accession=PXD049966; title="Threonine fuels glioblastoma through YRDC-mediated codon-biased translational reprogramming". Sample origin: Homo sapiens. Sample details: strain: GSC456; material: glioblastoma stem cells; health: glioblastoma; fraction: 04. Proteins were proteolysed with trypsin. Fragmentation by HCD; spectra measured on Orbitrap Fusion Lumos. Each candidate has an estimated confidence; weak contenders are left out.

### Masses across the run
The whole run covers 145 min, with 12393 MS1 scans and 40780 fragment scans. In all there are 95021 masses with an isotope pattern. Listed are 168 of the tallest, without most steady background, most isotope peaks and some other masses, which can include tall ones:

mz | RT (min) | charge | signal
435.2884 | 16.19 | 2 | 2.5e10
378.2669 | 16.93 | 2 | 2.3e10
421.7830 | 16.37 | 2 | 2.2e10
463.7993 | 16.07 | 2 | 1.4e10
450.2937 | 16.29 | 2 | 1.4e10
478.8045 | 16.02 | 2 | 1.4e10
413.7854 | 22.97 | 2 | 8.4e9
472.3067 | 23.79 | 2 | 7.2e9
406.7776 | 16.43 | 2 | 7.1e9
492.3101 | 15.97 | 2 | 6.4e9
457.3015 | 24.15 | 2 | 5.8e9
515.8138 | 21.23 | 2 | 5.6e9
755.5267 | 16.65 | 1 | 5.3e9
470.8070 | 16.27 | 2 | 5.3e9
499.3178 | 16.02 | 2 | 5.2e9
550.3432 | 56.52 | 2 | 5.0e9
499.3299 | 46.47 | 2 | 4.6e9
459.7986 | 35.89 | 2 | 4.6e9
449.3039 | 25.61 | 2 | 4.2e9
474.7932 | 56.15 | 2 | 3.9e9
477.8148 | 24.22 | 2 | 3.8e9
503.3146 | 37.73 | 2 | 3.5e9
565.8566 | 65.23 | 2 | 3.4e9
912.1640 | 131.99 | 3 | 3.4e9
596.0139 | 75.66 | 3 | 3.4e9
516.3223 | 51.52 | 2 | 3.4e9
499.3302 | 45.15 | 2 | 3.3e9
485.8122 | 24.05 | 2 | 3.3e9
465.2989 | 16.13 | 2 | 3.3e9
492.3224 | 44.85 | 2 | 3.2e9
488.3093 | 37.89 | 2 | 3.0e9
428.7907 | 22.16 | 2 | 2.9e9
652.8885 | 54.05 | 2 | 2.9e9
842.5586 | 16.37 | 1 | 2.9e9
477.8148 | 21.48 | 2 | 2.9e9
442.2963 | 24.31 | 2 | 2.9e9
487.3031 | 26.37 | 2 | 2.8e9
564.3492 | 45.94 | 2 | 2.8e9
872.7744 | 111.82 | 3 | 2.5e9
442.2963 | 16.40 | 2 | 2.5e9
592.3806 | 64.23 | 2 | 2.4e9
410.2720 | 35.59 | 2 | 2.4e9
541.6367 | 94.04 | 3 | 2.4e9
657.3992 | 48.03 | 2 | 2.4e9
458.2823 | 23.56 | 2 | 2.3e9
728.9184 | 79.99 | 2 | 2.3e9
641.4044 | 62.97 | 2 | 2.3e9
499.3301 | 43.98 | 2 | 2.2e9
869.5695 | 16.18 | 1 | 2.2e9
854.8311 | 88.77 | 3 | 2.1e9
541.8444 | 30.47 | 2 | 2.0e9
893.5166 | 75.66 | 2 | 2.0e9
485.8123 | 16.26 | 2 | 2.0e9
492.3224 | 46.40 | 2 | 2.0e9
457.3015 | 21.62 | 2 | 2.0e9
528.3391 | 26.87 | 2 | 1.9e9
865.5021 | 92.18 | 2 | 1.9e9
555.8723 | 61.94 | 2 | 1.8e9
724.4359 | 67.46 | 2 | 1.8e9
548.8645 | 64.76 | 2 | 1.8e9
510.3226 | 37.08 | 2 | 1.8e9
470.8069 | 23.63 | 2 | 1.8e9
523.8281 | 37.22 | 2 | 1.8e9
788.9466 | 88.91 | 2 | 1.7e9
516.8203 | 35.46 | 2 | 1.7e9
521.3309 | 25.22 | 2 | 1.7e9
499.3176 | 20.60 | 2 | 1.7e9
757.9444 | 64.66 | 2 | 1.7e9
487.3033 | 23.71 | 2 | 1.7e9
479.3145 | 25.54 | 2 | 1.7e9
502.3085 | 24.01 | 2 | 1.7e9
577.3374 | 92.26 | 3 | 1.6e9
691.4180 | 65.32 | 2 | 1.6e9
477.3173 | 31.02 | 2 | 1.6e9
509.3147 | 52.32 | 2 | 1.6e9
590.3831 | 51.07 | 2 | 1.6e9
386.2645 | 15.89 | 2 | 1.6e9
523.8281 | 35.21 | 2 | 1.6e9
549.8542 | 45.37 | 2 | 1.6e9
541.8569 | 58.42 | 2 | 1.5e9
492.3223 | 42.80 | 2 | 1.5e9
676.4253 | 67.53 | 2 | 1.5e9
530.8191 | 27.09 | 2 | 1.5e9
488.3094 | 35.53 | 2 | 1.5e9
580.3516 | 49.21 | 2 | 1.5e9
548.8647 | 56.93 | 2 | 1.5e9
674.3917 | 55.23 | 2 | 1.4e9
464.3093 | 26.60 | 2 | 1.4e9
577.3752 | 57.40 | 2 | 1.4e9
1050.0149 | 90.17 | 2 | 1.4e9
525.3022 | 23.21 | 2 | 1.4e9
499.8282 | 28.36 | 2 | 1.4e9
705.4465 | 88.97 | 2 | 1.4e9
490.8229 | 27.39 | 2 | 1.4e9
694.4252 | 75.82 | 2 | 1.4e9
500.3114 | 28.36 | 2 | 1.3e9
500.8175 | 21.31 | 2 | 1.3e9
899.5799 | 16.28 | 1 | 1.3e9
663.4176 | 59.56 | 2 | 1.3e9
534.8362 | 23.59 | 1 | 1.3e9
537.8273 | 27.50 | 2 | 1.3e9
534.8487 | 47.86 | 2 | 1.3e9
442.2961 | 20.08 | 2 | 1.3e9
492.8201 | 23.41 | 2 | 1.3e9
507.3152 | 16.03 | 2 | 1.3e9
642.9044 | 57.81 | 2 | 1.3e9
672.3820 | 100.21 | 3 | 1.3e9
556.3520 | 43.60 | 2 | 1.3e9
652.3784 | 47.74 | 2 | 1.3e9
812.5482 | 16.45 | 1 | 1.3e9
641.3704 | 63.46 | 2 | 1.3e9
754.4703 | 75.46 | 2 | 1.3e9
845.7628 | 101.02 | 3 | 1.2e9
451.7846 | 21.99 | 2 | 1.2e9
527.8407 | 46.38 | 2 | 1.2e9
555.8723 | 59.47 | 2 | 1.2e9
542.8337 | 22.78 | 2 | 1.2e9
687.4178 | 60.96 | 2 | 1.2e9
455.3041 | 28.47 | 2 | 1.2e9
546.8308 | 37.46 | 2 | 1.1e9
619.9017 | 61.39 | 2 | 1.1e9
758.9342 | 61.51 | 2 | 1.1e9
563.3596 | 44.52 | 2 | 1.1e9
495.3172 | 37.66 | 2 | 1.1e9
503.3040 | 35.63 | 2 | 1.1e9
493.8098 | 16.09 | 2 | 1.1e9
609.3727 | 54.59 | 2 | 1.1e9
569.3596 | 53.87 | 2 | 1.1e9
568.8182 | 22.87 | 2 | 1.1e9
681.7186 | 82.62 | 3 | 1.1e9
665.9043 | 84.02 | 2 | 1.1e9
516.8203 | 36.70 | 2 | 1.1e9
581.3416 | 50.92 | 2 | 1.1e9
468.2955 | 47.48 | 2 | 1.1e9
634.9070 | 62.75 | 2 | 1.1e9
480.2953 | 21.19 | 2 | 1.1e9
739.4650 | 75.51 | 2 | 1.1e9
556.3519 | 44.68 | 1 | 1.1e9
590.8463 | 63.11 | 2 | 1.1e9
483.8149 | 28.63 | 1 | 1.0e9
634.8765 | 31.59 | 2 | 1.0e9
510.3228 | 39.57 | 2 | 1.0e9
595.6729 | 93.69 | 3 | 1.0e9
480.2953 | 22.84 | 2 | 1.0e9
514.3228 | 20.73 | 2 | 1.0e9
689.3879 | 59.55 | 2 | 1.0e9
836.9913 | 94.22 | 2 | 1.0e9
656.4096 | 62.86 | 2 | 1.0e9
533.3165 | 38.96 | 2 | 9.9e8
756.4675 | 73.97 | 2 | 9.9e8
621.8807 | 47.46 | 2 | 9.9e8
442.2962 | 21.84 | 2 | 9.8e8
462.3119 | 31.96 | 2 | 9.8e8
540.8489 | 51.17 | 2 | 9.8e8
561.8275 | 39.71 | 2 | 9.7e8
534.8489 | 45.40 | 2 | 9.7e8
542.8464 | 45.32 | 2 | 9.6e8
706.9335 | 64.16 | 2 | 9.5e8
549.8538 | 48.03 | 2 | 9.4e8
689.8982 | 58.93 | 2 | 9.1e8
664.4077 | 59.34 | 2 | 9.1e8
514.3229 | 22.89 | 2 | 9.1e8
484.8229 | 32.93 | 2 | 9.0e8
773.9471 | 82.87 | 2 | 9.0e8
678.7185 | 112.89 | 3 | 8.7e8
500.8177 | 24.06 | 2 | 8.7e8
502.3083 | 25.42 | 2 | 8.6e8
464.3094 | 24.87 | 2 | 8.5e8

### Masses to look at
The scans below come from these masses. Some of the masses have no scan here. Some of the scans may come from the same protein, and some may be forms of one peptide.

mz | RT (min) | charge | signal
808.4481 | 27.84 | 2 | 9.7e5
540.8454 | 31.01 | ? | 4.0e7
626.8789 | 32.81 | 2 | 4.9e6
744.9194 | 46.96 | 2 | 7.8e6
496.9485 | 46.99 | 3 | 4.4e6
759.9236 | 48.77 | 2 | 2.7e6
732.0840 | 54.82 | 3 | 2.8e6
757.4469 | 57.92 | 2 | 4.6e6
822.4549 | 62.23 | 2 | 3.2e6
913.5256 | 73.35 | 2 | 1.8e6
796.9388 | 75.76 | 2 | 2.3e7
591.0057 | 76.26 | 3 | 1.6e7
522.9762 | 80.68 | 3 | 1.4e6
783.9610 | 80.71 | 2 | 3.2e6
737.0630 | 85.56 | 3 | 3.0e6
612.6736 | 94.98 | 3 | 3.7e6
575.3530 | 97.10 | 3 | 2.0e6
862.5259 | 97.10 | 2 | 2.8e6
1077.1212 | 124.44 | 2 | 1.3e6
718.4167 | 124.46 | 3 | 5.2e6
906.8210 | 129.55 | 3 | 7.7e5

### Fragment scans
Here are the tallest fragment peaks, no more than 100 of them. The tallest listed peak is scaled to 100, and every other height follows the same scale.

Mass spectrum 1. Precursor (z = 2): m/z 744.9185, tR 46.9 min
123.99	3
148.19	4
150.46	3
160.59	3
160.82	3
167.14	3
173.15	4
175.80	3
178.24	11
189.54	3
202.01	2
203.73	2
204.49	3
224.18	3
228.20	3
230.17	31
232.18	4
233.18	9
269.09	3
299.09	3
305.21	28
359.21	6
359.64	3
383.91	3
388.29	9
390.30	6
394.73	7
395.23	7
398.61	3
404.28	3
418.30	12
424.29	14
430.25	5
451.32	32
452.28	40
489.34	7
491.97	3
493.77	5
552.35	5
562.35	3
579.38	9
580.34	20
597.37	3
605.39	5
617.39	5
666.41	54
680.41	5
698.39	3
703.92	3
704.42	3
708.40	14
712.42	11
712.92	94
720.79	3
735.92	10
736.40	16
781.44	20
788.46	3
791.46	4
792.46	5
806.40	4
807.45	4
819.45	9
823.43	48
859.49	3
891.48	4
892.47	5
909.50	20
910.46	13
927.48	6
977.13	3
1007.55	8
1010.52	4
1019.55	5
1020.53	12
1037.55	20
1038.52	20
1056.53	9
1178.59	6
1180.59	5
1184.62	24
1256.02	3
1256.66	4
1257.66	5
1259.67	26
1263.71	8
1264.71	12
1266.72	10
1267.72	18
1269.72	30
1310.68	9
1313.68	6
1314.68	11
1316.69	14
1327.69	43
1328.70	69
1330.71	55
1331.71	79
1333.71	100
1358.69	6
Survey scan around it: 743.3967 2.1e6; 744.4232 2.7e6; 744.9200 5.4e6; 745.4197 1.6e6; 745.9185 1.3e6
Peak annotations: y1 at 451.32, y2 at 579.38, y3 at 666.41, y4 at 781.44, y5 at 909.50, y6 at 1037.55, b1 at 452.28, b2 at 580.34, b3 at 708.40, b4 at 823.43, b5 at 910.46, b6 at 1038.52, y2-NH3 at 562.35, y5-H2O at 891.48, y5-NH3 at 892.47, y6-H2O at 1019.55, b4-NH3 at 806.40, a1 at 424.29, a2 at 552.35, a3 at 680.41, a6 at 1010.52, parent-H2O^2+ at 735.92, parent-NH3^2+ at 736.40, cleaved tag at 305.21
Peptide: (+304.21)-FQQDSQK(+304.21) 99%

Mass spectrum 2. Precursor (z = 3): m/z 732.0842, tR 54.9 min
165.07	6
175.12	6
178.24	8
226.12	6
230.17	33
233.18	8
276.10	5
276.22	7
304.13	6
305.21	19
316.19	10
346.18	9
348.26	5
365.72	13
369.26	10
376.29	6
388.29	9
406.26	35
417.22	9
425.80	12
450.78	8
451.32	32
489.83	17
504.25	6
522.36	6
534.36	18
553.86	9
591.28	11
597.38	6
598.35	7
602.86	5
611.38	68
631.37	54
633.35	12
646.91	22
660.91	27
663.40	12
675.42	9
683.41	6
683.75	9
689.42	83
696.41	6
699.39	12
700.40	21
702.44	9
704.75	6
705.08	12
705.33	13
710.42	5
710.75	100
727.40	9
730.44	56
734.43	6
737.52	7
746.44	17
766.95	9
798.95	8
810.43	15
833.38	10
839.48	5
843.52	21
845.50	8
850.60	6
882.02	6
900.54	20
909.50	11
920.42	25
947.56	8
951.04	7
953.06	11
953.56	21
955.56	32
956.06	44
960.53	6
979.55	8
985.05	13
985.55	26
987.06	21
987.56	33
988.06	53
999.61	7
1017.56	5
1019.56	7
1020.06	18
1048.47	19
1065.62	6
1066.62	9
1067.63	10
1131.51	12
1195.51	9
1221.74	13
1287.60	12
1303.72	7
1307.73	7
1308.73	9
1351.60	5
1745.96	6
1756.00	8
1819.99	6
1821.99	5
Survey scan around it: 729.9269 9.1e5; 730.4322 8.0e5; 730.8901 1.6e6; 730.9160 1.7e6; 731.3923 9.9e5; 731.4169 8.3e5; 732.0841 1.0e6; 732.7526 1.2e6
Peak annotations: y1 at 451.32, y2 at 598.35, y3 at 727.40, b1 at 737.52, b1^2+ at 369.26, b2 at 850.60, b2^2+ at 425.80, b3^2+ at 489.83, b4^2+ at 553.86, b5 at 1221.74, b5^2+ at 611.38, b6^2+ at 660.91, b7^2+ at 734.43, b8^2+ at 798.95, y2-CH4SO at 534.36, y3-CH4SO at 663.40, y4-CH4SO at 810.43, y5-CH4SO at 909.50, b5-NH3^2+ at 602.86, parent-CH4SO^3+ at 710.75, cleaved tag at 305.21
Peptide: (+304.21)-K(+304.21)LQQDVM(+15.99)EM(+15.99)K(+304.21) 99%

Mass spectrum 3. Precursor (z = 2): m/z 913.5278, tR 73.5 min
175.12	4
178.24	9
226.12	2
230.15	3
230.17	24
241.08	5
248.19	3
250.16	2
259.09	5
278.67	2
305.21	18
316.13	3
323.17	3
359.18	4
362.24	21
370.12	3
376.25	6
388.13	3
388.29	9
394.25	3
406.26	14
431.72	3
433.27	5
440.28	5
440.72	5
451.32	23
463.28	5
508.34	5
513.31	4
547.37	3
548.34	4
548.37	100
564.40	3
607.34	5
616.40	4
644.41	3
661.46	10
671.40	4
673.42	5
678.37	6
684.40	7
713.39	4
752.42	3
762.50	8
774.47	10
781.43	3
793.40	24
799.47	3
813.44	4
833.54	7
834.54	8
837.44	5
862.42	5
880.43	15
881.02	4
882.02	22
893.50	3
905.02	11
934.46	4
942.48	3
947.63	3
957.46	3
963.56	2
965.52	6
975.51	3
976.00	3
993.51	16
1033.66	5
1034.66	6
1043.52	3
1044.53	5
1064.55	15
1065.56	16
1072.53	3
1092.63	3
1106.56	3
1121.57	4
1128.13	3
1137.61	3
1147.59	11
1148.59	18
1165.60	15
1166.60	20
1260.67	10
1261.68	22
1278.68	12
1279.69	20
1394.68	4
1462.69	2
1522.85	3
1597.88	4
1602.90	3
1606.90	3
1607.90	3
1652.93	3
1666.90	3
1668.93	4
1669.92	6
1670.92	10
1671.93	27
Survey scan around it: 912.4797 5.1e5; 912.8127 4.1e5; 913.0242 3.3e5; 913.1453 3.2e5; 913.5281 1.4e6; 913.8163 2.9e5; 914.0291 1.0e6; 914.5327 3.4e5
Peak annotations: y1 at 451.32, y2 at 548.37, y3 at 661.46, y4 at 762.50, y5 at 833.54, y7 at 1033.66, b1 at 362.24, b2 at 463.28, b4 at 607.34, b5 at 678.37, b6 at 793.40, b7 at 880.43, b8 at 993.51, b9 at 1064.55, b10 at 1165.60, b11 at 1278.68, b7-H2O at 862.42, b8-H2O at 975.51, b10-H2O at 1147.59, b11-H2O at 1260.67, a8 at 965.52, a10 at 1137.61, parent-NH3^2+ at 905.02, cleaved tag at 305.21, y7 13C at 1034.66, b9 13C at 1065.56, b10 13C at 1166.60
Peptide: (+304.21)-GTGSADSIATLPK(+304.21) 99%

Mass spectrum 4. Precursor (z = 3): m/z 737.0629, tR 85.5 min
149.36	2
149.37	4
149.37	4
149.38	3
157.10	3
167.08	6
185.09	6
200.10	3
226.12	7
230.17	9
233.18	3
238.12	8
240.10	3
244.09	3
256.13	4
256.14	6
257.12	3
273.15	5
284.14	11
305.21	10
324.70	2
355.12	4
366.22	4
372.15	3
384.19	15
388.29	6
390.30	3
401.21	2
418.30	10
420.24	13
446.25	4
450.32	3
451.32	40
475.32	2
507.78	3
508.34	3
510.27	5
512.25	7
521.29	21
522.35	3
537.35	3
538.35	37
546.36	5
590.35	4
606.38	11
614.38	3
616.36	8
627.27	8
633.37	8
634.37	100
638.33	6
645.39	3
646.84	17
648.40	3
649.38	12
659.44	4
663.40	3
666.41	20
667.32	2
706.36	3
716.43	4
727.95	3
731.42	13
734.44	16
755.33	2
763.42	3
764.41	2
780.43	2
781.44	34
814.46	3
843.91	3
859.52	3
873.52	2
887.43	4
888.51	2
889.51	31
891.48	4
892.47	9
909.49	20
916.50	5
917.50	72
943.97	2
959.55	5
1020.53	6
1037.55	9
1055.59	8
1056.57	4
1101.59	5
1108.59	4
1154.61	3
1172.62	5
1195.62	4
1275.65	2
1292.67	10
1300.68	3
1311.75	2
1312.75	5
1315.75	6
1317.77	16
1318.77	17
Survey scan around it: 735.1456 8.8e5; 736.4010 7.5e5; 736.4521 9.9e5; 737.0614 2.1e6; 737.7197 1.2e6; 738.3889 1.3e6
Peak annotations: y1 at 451.32, y2 at 538.35, y3 at 666.41, y4 at 781.44, y5 at 909.49, y6 at 1037.55, y7 at 1108.59, y8 at 1195.62, y9 at 1292.67, y9^2+ at 646.84, b1 at 420.24, b2 at 521.29, b3 at 634.37, b4 at 731.42, b5 at 917.50, b7 at 1101.59, b8 at 1172.62, b9 at 1300.68, y3-H2O at 648.40, y3-NH3 at 649.38, y3-H2O^2+ at 324.70, y4-H2O at 763.42, y4-NH3 at 764.41, y5-H2O at 891.48, y5-NH3 at 892.47, y5-H2O^2+ at 446.25, y6-NH3 at 1020.53, y6-H2O^2+ at 510.27, y9-NH3 at 1275.65, y9-NH3^2+ at 638.33, b3-H2O at 616.36, b8-H2O at 1154.61, a3 at 606.38, a5 at 889.51, int PS-CO at 157.10, int PS-H2O at 167.08, int PS at 185.09, int AQ at 200.10, int PSA-H2O at 238.12, int QD at 244.09, int PSA at 256.13, int PW-CO at 256.14, int QQ at 257.12, int PW at 284.14, int QQD at 372.15, int PSAQ at 384.19, int PSAQQ at 512.25, int PSAQQD at 627.27, int PWPSAQ at 667.32, cleaved tag at 305.21
Peptide: (+304.21)-DTLPWPSAQQDQSK(+304.21) 99%

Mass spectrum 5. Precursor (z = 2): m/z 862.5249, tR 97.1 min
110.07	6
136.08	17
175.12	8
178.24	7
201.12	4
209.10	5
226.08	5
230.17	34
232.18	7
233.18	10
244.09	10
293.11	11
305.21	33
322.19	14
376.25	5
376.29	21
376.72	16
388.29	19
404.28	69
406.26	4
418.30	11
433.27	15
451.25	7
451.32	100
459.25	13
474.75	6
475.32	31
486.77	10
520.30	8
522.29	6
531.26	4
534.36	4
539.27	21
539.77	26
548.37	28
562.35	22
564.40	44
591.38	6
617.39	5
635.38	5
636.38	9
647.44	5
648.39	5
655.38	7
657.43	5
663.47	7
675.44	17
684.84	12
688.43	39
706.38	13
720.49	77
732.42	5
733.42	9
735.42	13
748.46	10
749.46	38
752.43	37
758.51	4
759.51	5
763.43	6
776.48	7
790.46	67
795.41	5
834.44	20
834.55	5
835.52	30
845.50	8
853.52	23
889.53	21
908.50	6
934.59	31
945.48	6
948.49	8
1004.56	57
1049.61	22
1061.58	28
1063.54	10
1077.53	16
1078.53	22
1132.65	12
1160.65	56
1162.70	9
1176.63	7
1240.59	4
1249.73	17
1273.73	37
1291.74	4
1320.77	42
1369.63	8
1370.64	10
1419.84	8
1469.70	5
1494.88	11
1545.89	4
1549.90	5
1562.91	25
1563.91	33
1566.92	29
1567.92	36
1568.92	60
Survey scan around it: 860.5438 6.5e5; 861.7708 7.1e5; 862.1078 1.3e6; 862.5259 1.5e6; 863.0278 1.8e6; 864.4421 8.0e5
Peak annotations: y1 at 451.32, y2 at 564.40, y3 at 663.47, y4 at 720.49, y5 at 835.52, y6 at 934.59, y7 at 1049.61, y8 at 1162.70, y9 at 1249.73, y10 at 1320.77, b1 at 404.28, b2 at 475.32, b3 at 562.35, b4 at 675.44, b5 at 790.46, b6 at 889.53, b7 at 1004.56, b8 at 1061.58, b9 at 1160.65, b10 at 1273.73, b4-H2O at 657.43, a1 at 376.29, a3 at 534.36, a4 at 647.44, a9 at 1132.65, parent-H2O^2+ at 853.52, int SL at 201.12, cleaved tag at 305.21
Peptide: (+304.21)-VASLDVDGVIK(+304.21) 99%

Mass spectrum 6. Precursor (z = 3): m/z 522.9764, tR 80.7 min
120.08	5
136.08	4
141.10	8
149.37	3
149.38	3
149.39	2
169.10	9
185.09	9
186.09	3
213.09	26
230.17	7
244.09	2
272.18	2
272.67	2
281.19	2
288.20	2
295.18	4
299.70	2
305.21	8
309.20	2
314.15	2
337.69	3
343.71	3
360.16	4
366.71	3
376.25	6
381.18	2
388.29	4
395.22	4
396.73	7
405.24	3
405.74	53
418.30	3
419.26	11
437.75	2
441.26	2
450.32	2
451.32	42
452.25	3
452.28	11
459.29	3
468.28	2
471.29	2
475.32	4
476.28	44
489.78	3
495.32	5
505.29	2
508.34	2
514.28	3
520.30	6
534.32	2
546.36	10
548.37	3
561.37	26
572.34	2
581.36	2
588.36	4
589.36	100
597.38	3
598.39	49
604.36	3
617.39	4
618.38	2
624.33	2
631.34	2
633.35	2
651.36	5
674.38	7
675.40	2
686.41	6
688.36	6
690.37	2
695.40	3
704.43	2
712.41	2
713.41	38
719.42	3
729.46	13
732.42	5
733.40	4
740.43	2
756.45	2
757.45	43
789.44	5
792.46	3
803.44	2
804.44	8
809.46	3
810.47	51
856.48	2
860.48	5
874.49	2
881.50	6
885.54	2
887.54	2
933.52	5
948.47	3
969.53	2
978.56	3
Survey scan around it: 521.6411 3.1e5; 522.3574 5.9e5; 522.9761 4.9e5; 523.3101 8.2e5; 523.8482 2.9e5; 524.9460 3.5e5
Peak annotations: y1 at 451.32, y2 at 598.39, y2^2+ at 299.70, y3 at 713.41, y4 at 810.47, y4^2+ at 405.74, y5 at 881.50, y5^2+ at 441.26, y6 at 978.56, y6^2+ at 489.78, b1 at 419.26, b2 at 476.28, b3 at 589.36, b4 at 686.41, b5 at 757.45, b7 at 969.53, y2-NH3 at 581.36, y3-H2O at 695.40, y4-H2O at 792.46, y4-H2O^2+ at 396.73, b3-NH3 at 572.34, b5-NH3 at 740.43, a3 at 561.37, a5 at 729.46, int PA-CO at 141.10, int PA at 169.10, int PD-CO at 185.09, int PD at 213.09, int PDF at 360.16, int PAPD at 381.18, imm F at 120.08, cleaved tag at 305.21
Peptide: (+304.21)-NGLPAPDFK(+304.21) 99%

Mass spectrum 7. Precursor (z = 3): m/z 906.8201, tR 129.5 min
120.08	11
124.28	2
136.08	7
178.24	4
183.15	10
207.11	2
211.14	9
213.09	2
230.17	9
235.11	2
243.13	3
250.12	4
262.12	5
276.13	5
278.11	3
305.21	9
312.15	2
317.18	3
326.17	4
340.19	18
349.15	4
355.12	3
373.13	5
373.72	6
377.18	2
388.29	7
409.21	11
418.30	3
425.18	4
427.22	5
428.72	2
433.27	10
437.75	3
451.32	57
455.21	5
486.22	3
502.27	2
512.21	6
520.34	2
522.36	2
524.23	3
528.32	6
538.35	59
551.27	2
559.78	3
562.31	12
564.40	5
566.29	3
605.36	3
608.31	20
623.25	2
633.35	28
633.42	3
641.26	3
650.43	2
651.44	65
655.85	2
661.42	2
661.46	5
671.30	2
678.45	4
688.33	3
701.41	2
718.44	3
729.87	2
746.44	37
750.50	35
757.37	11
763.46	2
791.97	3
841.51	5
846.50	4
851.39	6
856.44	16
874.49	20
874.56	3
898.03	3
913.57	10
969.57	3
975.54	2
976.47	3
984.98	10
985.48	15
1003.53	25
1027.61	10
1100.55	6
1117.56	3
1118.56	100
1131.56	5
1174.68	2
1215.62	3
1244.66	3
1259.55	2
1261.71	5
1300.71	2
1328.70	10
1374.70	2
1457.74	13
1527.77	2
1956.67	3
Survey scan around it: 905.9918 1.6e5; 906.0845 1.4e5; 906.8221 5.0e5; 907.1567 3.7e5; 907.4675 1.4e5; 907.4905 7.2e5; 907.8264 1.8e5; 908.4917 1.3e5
Peak annotations: y1 at 451.32, y2 at 538.35, y3 at 651.44, y4 at 750.50, y5 at 913.57, y6 at 1027.61, y7 at 1174.68, y8 at 1261.71, b1 at 433.27, b2 at 562.31, b3 at 633.35, b4 at 746.44, b5 at 874.49, b6 at 1003.53, b7 at 1118.56, b8 at 1215.62, b9 at 1328.70, b10 at 1457.74, y2-H2O at 520.34, y3-H2O at 633.42, b7-H2O at 1100.55, a3 at 605.36, a4 at 718.44, a5 at 846.50, a6 at 975.54, a9 at 1300.71, int PL-CO at 183.15, int SF-CO at 207.11, int PL at 211.14, int DP at 213.09, int SF at 235.11, int LE at 243.13, int NY-CO at 250.12, int FN at 262.12, int NY at 278.11, int DPL at 326.17, int PLE at 340.19, int SFN at 349.15, int QED-H2O at 355.12, int QED at 373.13, int NYV at 377.18, int FNY at 425.18, int PLES at 427.22, int EDPL at 455.21, int LQED at 486.22, int SFNY at 512.21, int PLESFN at 688.33, imm F at 120.08, imm Y at 136.08, cleaved tag at 305.21
Peptide: (+304.21)-QEALQEDPLESFNYVLSK(+304.21) 99%

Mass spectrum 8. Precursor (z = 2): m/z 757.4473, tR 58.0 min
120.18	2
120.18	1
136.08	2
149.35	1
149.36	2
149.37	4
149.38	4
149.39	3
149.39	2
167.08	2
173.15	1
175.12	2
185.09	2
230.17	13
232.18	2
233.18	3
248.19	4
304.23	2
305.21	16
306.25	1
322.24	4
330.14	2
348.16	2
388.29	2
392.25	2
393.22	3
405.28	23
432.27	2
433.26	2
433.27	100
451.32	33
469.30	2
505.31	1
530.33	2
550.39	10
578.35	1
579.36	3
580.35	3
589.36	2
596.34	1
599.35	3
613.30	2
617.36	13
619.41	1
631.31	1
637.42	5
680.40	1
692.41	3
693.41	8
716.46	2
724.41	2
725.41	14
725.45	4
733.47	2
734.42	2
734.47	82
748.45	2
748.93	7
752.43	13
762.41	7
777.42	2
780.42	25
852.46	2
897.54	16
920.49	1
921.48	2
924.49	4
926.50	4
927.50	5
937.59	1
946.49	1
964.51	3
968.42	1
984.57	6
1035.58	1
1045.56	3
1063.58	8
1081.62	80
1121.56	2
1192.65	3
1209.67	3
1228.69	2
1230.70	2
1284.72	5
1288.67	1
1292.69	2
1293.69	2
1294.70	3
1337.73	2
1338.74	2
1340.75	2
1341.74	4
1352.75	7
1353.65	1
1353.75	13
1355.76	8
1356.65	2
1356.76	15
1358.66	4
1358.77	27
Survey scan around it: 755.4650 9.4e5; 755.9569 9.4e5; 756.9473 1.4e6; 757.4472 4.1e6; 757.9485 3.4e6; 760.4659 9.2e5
Peak annotations: y1 at 451.32, y2 at 550.39, y3 at 637.42, y4 at 734.47, y5 at 897.54, y6 at 984.57, y7 at 1081.62, b1 at 433.27, b2 at 530.33, b3 at 617.36, b4 at 780.42, b6 at 964.51, b7 at 1063.58, y3-H2O at 619.41, y4-H2O at 716.46, b3-H2O at 599.35, b4-H2O at 762.41, b6-H2O at 946.49, b7-H2O at 1045.56, a1 at 405.28, a3 at 589.36, a4 at 752.43, a7 at 1035.58, parent-H2O^2+ at 748.45, parent-NH3^2+ at 748.93, int PS-H2O at 167.08, int PS at 185.09, int PSY-H2O at 330.14, int PSY at 348.16, int PSYPSV at 631.31, imm Y at 136.08, cleaved tag at 305.21
Peptide: (+304.21)-QPSYPSVK(+304.21) 99%

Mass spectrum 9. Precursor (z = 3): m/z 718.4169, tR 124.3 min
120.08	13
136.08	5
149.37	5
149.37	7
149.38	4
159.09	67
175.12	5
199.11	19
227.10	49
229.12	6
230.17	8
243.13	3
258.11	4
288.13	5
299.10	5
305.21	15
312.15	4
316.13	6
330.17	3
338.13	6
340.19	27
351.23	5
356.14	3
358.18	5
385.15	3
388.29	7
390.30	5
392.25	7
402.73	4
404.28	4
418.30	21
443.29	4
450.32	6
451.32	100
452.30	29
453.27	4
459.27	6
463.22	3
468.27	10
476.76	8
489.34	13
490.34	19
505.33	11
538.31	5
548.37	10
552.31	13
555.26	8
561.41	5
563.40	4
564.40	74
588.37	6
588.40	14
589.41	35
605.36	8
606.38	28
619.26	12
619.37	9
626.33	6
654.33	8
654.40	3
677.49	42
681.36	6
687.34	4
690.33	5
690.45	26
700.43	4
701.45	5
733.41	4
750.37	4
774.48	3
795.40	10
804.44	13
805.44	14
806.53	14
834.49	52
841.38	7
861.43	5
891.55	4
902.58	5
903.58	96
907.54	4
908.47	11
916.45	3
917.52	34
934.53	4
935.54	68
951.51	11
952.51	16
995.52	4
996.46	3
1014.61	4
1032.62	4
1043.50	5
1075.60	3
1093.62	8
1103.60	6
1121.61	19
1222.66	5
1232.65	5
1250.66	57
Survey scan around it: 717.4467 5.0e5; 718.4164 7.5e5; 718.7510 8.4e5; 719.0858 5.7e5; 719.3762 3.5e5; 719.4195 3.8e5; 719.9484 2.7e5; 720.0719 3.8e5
Peak annotations: y1 at 451.32, y2 at 564.40, y3 at 677.49, y4 at 806.53, y5 at 903.58, y5^2+ at 452.30, y6 at 1032.62, b1 at 392.25, b2 at 505.33, b3 at 606.38, b5 at 834.49, b6 at 935.54, b7 at 1121.61, b8 at 1250.66, y5-H2O^2+ at 443.29, y6-H2O at 1014.61, b3-H2O at 588.37, b4-H2O at 701.45, b6-H2O at 917.52, b7-H2O at 1103.60, b8-H2O at 1232.65, a6 at 907.54, a7 at 1093.62, a8 at 1222.66, int EP-CO at 199.11, int EP at 227.10, int LD at 229.12, int EL at 243.13, int TW at 288.13, int TLD-H2O at 312.15, int WE at 316.13, int TLD at 330.17, int EPE-H2O at 338.13, int PEL at 340.19, int EPE at 356.14, int PELL at 453.27, imm W at 159.09, cleaved tag at 305.21
Peptide: (+304.21)-SLTLDTWEPELLK(+304.21) 99%

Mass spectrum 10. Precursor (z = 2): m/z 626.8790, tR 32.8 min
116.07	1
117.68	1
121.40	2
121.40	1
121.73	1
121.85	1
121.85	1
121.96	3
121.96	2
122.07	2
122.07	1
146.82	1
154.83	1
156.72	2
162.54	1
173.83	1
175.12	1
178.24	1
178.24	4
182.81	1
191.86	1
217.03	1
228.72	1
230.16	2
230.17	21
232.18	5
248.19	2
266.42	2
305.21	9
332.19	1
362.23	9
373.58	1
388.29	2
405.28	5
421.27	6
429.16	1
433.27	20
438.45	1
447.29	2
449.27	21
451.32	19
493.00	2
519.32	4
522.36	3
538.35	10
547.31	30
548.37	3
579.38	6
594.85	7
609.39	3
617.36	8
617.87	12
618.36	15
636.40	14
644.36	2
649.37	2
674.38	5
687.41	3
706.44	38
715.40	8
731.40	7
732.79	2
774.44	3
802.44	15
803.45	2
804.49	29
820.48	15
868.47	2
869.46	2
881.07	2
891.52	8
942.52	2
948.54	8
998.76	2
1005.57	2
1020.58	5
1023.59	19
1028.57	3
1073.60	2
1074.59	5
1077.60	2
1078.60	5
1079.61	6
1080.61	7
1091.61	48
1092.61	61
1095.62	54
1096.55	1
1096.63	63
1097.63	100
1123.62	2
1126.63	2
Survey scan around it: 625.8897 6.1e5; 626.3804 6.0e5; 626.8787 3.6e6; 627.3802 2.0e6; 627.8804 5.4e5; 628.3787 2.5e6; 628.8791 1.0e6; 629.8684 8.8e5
Peak annotations: y1 at 451.32, y2 at 522.36, y3 at 579.38, y4 at 636.40, y6 at 804.49, y7 at 891.52, b1 at 362.23, b2 at 449.27, b4 at 617.36, b5 at 674.38, b6 at 731.40, b7 at 802.44, a2 at 421.27, a7 at 774.44, parent-H2O^2+ at 617.87, parent-NH3^2+ at 618.36, cleaved tag at 305.21
Peptide: (+304.21)-GSPAGGAK(+304.21) 99%

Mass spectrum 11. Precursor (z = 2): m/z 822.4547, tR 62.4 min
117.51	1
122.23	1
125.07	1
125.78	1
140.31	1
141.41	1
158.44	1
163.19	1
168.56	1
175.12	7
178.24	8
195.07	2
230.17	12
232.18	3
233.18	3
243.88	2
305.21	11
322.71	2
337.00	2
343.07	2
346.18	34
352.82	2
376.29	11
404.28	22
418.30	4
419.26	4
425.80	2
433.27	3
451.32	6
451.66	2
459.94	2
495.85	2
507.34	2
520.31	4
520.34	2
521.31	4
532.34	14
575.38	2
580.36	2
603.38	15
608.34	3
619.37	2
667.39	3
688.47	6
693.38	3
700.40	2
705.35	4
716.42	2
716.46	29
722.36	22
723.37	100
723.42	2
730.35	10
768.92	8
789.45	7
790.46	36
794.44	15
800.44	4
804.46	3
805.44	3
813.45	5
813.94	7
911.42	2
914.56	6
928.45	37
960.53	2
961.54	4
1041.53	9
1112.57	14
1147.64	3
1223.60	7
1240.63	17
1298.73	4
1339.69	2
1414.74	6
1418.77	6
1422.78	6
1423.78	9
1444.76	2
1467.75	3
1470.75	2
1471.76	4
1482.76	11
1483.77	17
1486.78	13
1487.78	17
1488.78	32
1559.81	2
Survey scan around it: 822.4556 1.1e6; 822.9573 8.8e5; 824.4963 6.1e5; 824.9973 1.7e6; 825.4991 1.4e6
Peak annotations: y1 at 175.12, y3 at 346.18, y7 at 730.35, y9 at 928.45, y10 at 1041.53, y11 at 1112.57, y12 at 1240.63, b1 at 404.28, b2 at 532.34, b3 at 603.38, b4 at 716.46, b6 at 914.56, b10 at 1298.73, y9-NH3 at 911.42, y12-NH3 at 1223.60, a1 at 376.29, a3 at 575.38, a4 at 688.47, parent-H2O^2+ at 813.45, parent-NH3^2+ at 813.94, cleaved tag at 305.21
Peptide: (+304.21)-VQALPTPATN(+0.98)GNR 98%

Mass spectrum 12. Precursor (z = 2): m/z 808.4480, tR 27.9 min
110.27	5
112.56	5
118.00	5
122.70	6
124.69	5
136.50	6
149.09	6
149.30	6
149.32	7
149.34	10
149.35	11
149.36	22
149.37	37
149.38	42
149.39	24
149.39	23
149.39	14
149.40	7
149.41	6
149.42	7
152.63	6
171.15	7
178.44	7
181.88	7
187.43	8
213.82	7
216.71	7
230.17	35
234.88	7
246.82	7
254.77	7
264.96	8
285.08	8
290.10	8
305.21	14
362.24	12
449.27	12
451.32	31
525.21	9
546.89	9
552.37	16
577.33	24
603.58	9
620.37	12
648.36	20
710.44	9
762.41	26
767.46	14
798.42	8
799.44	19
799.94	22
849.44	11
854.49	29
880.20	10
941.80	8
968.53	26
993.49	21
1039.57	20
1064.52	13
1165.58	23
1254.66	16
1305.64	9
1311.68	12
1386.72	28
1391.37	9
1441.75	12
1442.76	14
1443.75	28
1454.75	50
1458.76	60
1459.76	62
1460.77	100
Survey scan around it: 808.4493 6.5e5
Peak annotations: y1 at 451.32, y2 at 552.37, y4 at 710.44, y5 at 767.46, y6 at 854.49, y7 at 968.53, y8 at 1039.57, y10 at 1254.66, b1 at 362.24, b2 at 449.27, b3 at 577.33, b4 at 648.36, b5 at 762.41, b6 at 849.44, b8 at 993.49, b9 at 1064.52, b10 at 1165.58, a4 at 620.37, parent-H2O^2+ at 799.44, parent-NH3^2+ at 799.94, cleaved tag at 305.21
Peptide: (+304.21)-GSQANSGSATK(+304.21) 99%

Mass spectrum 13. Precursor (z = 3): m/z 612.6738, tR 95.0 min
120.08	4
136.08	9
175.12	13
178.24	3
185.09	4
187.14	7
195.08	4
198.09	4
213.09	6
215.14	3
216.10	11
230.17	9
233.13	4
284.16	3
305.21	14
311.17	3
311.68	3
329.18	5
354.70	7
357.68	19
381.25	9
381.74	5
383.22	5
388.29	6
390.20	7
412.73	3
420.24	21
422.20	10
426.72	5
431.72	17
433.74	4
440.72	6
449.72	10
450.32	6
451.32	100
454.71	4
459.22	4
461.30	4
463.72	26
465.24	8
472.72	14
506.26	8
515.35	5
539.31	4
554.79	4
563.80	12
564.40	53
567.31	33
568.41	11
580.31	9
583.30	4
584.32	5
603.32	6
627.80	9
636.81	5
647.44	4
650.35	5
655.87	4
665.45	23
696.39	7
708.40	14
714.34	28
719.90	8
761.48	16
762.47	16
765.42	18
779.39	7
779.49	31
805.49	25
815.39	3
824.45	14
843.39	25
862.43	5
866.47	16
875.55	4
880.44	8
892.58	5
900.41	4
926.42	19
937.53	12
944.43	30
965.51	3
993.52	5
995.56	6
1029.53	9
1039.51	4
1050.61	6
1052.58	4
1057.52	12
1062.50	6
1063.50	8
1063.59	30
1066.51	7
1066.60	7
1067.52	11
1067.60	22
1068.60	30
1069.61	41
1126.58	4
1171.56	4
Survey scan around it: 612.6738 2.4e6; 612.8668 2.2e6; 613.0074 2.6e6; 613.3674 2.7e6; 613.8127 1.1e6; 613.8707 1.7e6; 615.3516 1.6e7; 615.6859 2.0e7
Peak annotations: y1 at 451.32, y2 at 564.40, y3 at 665.45, y4 at 779.49, y5 at 892.58, b1 at 420.24, b2 at 567.31, b3 at 714.34, b4 at 843.39, b5 at 944.43, b6 at 1057.52, b7 at 1171.56, y3-H2O at 647.44, y4-H2O at 761.48, y4-NH3 at 762.47, y4-H2O^2+ at 381.25, y4-NH3^2+ at 381.74, y5-NH3 at 875.55, b3-CH4SO at 650.35, b4-CH4SO at 779.39, b5-CH4SO at 880.44, b5-H2O at 926.42, b6-CH4SO at 993.52, b6-H2O at 1039.51, a2 at 539.31, a4 at 815.39, a6 at 1029.53, int TLN-H2O at 311.17, int TLN at 329.18, imm F at 120.08, cleaved tag at 305.21
Peptide: (+304.21)-DFM(+15.99)ETLNTLK(+304.21) 99%

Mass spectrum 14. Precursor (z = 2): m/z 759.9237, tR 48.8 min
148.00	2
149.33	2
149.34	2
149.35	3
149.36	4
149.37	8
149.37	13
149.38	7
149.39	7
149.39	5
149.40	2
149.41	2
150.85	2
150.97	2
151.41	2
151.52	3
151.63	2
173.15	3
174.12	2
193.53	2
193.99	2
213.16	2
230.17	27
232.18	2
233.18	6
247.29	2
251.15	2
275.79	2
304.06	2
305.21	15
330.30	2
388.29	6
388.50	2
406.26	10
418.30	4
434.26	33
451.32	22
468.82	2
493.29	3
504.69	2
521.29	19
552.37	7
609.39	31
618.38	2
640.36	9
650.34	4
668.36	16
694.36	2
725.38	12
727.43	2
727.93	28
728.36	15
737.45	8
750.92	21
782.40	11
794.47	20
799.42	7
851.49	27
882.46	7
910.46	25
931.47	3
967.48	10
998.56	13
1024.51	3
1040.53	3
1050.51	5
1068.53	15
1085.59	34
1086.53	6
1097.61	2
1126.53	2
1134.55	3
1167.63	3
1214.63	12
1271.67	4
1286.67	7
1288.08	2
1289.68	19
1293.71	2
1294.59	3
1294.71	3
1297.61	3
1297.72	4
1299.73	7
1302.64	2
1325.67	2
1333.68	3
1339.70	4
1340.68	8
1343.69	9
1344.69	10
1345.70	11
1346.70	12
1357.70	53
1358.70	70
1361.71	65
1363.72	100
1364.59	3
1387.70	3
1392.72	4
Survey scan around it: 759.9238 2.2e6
Peak annotations: y1 at 451.32, y2 at 552.37, y3 at 609.39, y4 at 737.45, y5 at 794.47, y6 at 851.49, y7 at 998.56, y8 at 1085.59, b1 at 434.26, b2 at 521.29, b3 at 668.36, b4 at 725.38, b5 at 782.40, b6 at 910.46, b7 at 967.48, b8 at 1068.53, b3-H2O at 650.34, b8-H2O at 1050.51, a1 at 406.26, a2 at 493.29, a3 at 640.36, a6 at 882.46, a8 at 1040.53, parent-H2O^2+ at 750.92, cleaved tag at 305.21
Peptide: (+304.21)-ESFGGQGTK(+304.21) 99%

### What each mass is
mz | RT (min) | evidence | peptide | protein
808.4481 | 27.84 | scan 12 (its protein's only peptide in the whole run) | (+304.21)-GSQANSGSATK(+304.21) | MARF1 (rests on one peptide)
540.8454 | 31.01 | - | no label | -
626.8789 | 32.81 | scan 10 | (+304.21)-GSPAGGAK(+304.21) | NAV1
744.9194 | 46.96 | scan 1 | (+304.21)-FQQDSQK(+304.21) | ACAP2
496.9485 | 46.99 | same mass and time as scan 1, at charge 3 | (+304.21)-FQQDSQK(+304.21) | ACAP2
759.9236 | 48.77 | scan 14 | (+304.21)-ESFGGQGTK(+304.21) | WDR91
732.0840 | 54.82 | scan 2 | (+304.21)-K(+304.21)LQQDVM(+15.99)EM(+15.99)K(+304.21) | KIF21A
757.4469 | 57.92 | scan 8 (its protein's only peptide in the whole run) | (+304.21)-QPSYPSVK(+304.21) | NIFK (rests on one peptide)
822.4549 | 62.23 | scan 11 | (+304.21)-VQALPTPATN(+0.98)GNR | KIF21A
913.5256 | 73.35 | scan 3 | (+304.21)-GTGSADSIATLPK(+304.21) | ERCC6L
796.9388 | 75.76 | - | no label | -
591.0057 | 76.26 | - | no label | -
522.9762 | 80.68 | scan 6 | (+304.21)-NGLPAPDFK(+304.21) | KIF21A
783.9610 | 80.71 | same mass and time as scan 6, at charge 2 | (+304.21)-NGLPAPDFK(+304.21) | KIF21A
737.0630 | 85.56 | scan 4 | (+304.21)-DTLPWPSAQQDQSK(+304.21) | NAV1
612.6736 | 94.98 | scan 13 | (+304.21)-DFM(+15.99)ETLNTLK(+304.21) | KIF21A (or a close relative)
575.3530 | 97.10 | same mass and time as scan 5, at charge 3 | (+304.21)-VASLDVDGVIK(+304.21) | WDR91
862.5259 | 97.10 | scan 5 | (+304.21)-VASLDVDGVIK(+304.21) | WDR91
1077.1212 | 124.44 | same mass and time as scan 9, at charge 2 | (+304.21)-SLTLDTWEPELLK(+304.21) | ACAP2
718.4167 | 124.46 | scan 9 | (+304.21)-SLTLDTWEPELLK(+304.21) | ACAP2
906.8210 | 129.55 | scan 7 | (+304.21)-QEALQEDPLESFNYVLSK(+304.21) | ERCC6L

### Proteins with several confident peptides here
- Scans 1 and 9: 2 peptides of Arf-GAP with coiled-coil, ANK repeat and PH domain-containing protein 2 (ACAP2, Q15057). These scans cover residues 453-465 and 771-777 of its 778 residues.
- Scans 2, 6, 11 and 13: 4 peptides of Kinesin-like protein KIF21A (KIF21A, Q7Z4S6). These scans cover residues 135-143, 354-363, 758-767 and 889-901 of its 1674 residues. 1 of the peptides could also come from a close relative.
- Scans 3 and 7: 2 peptides of DNA excision repair protein ERCC-6-like (ERCC6L, Q2NKX8). These scans cover residues 804-816 and 854-871 of its 1250 residues.
- Scans 4 and 10: 2 peptides of Neuron navigator 1 (NAV1, Q8NEY1). These scans cover residues 151-158 and 1797-1810 of its 1877 residues.
- Scans 5 and 14: 2 peptides of WD repeat-containing protein 91 (WDR91, A4D1P6). These scans cover residues 292-300 and 423-433 of its 747 residues.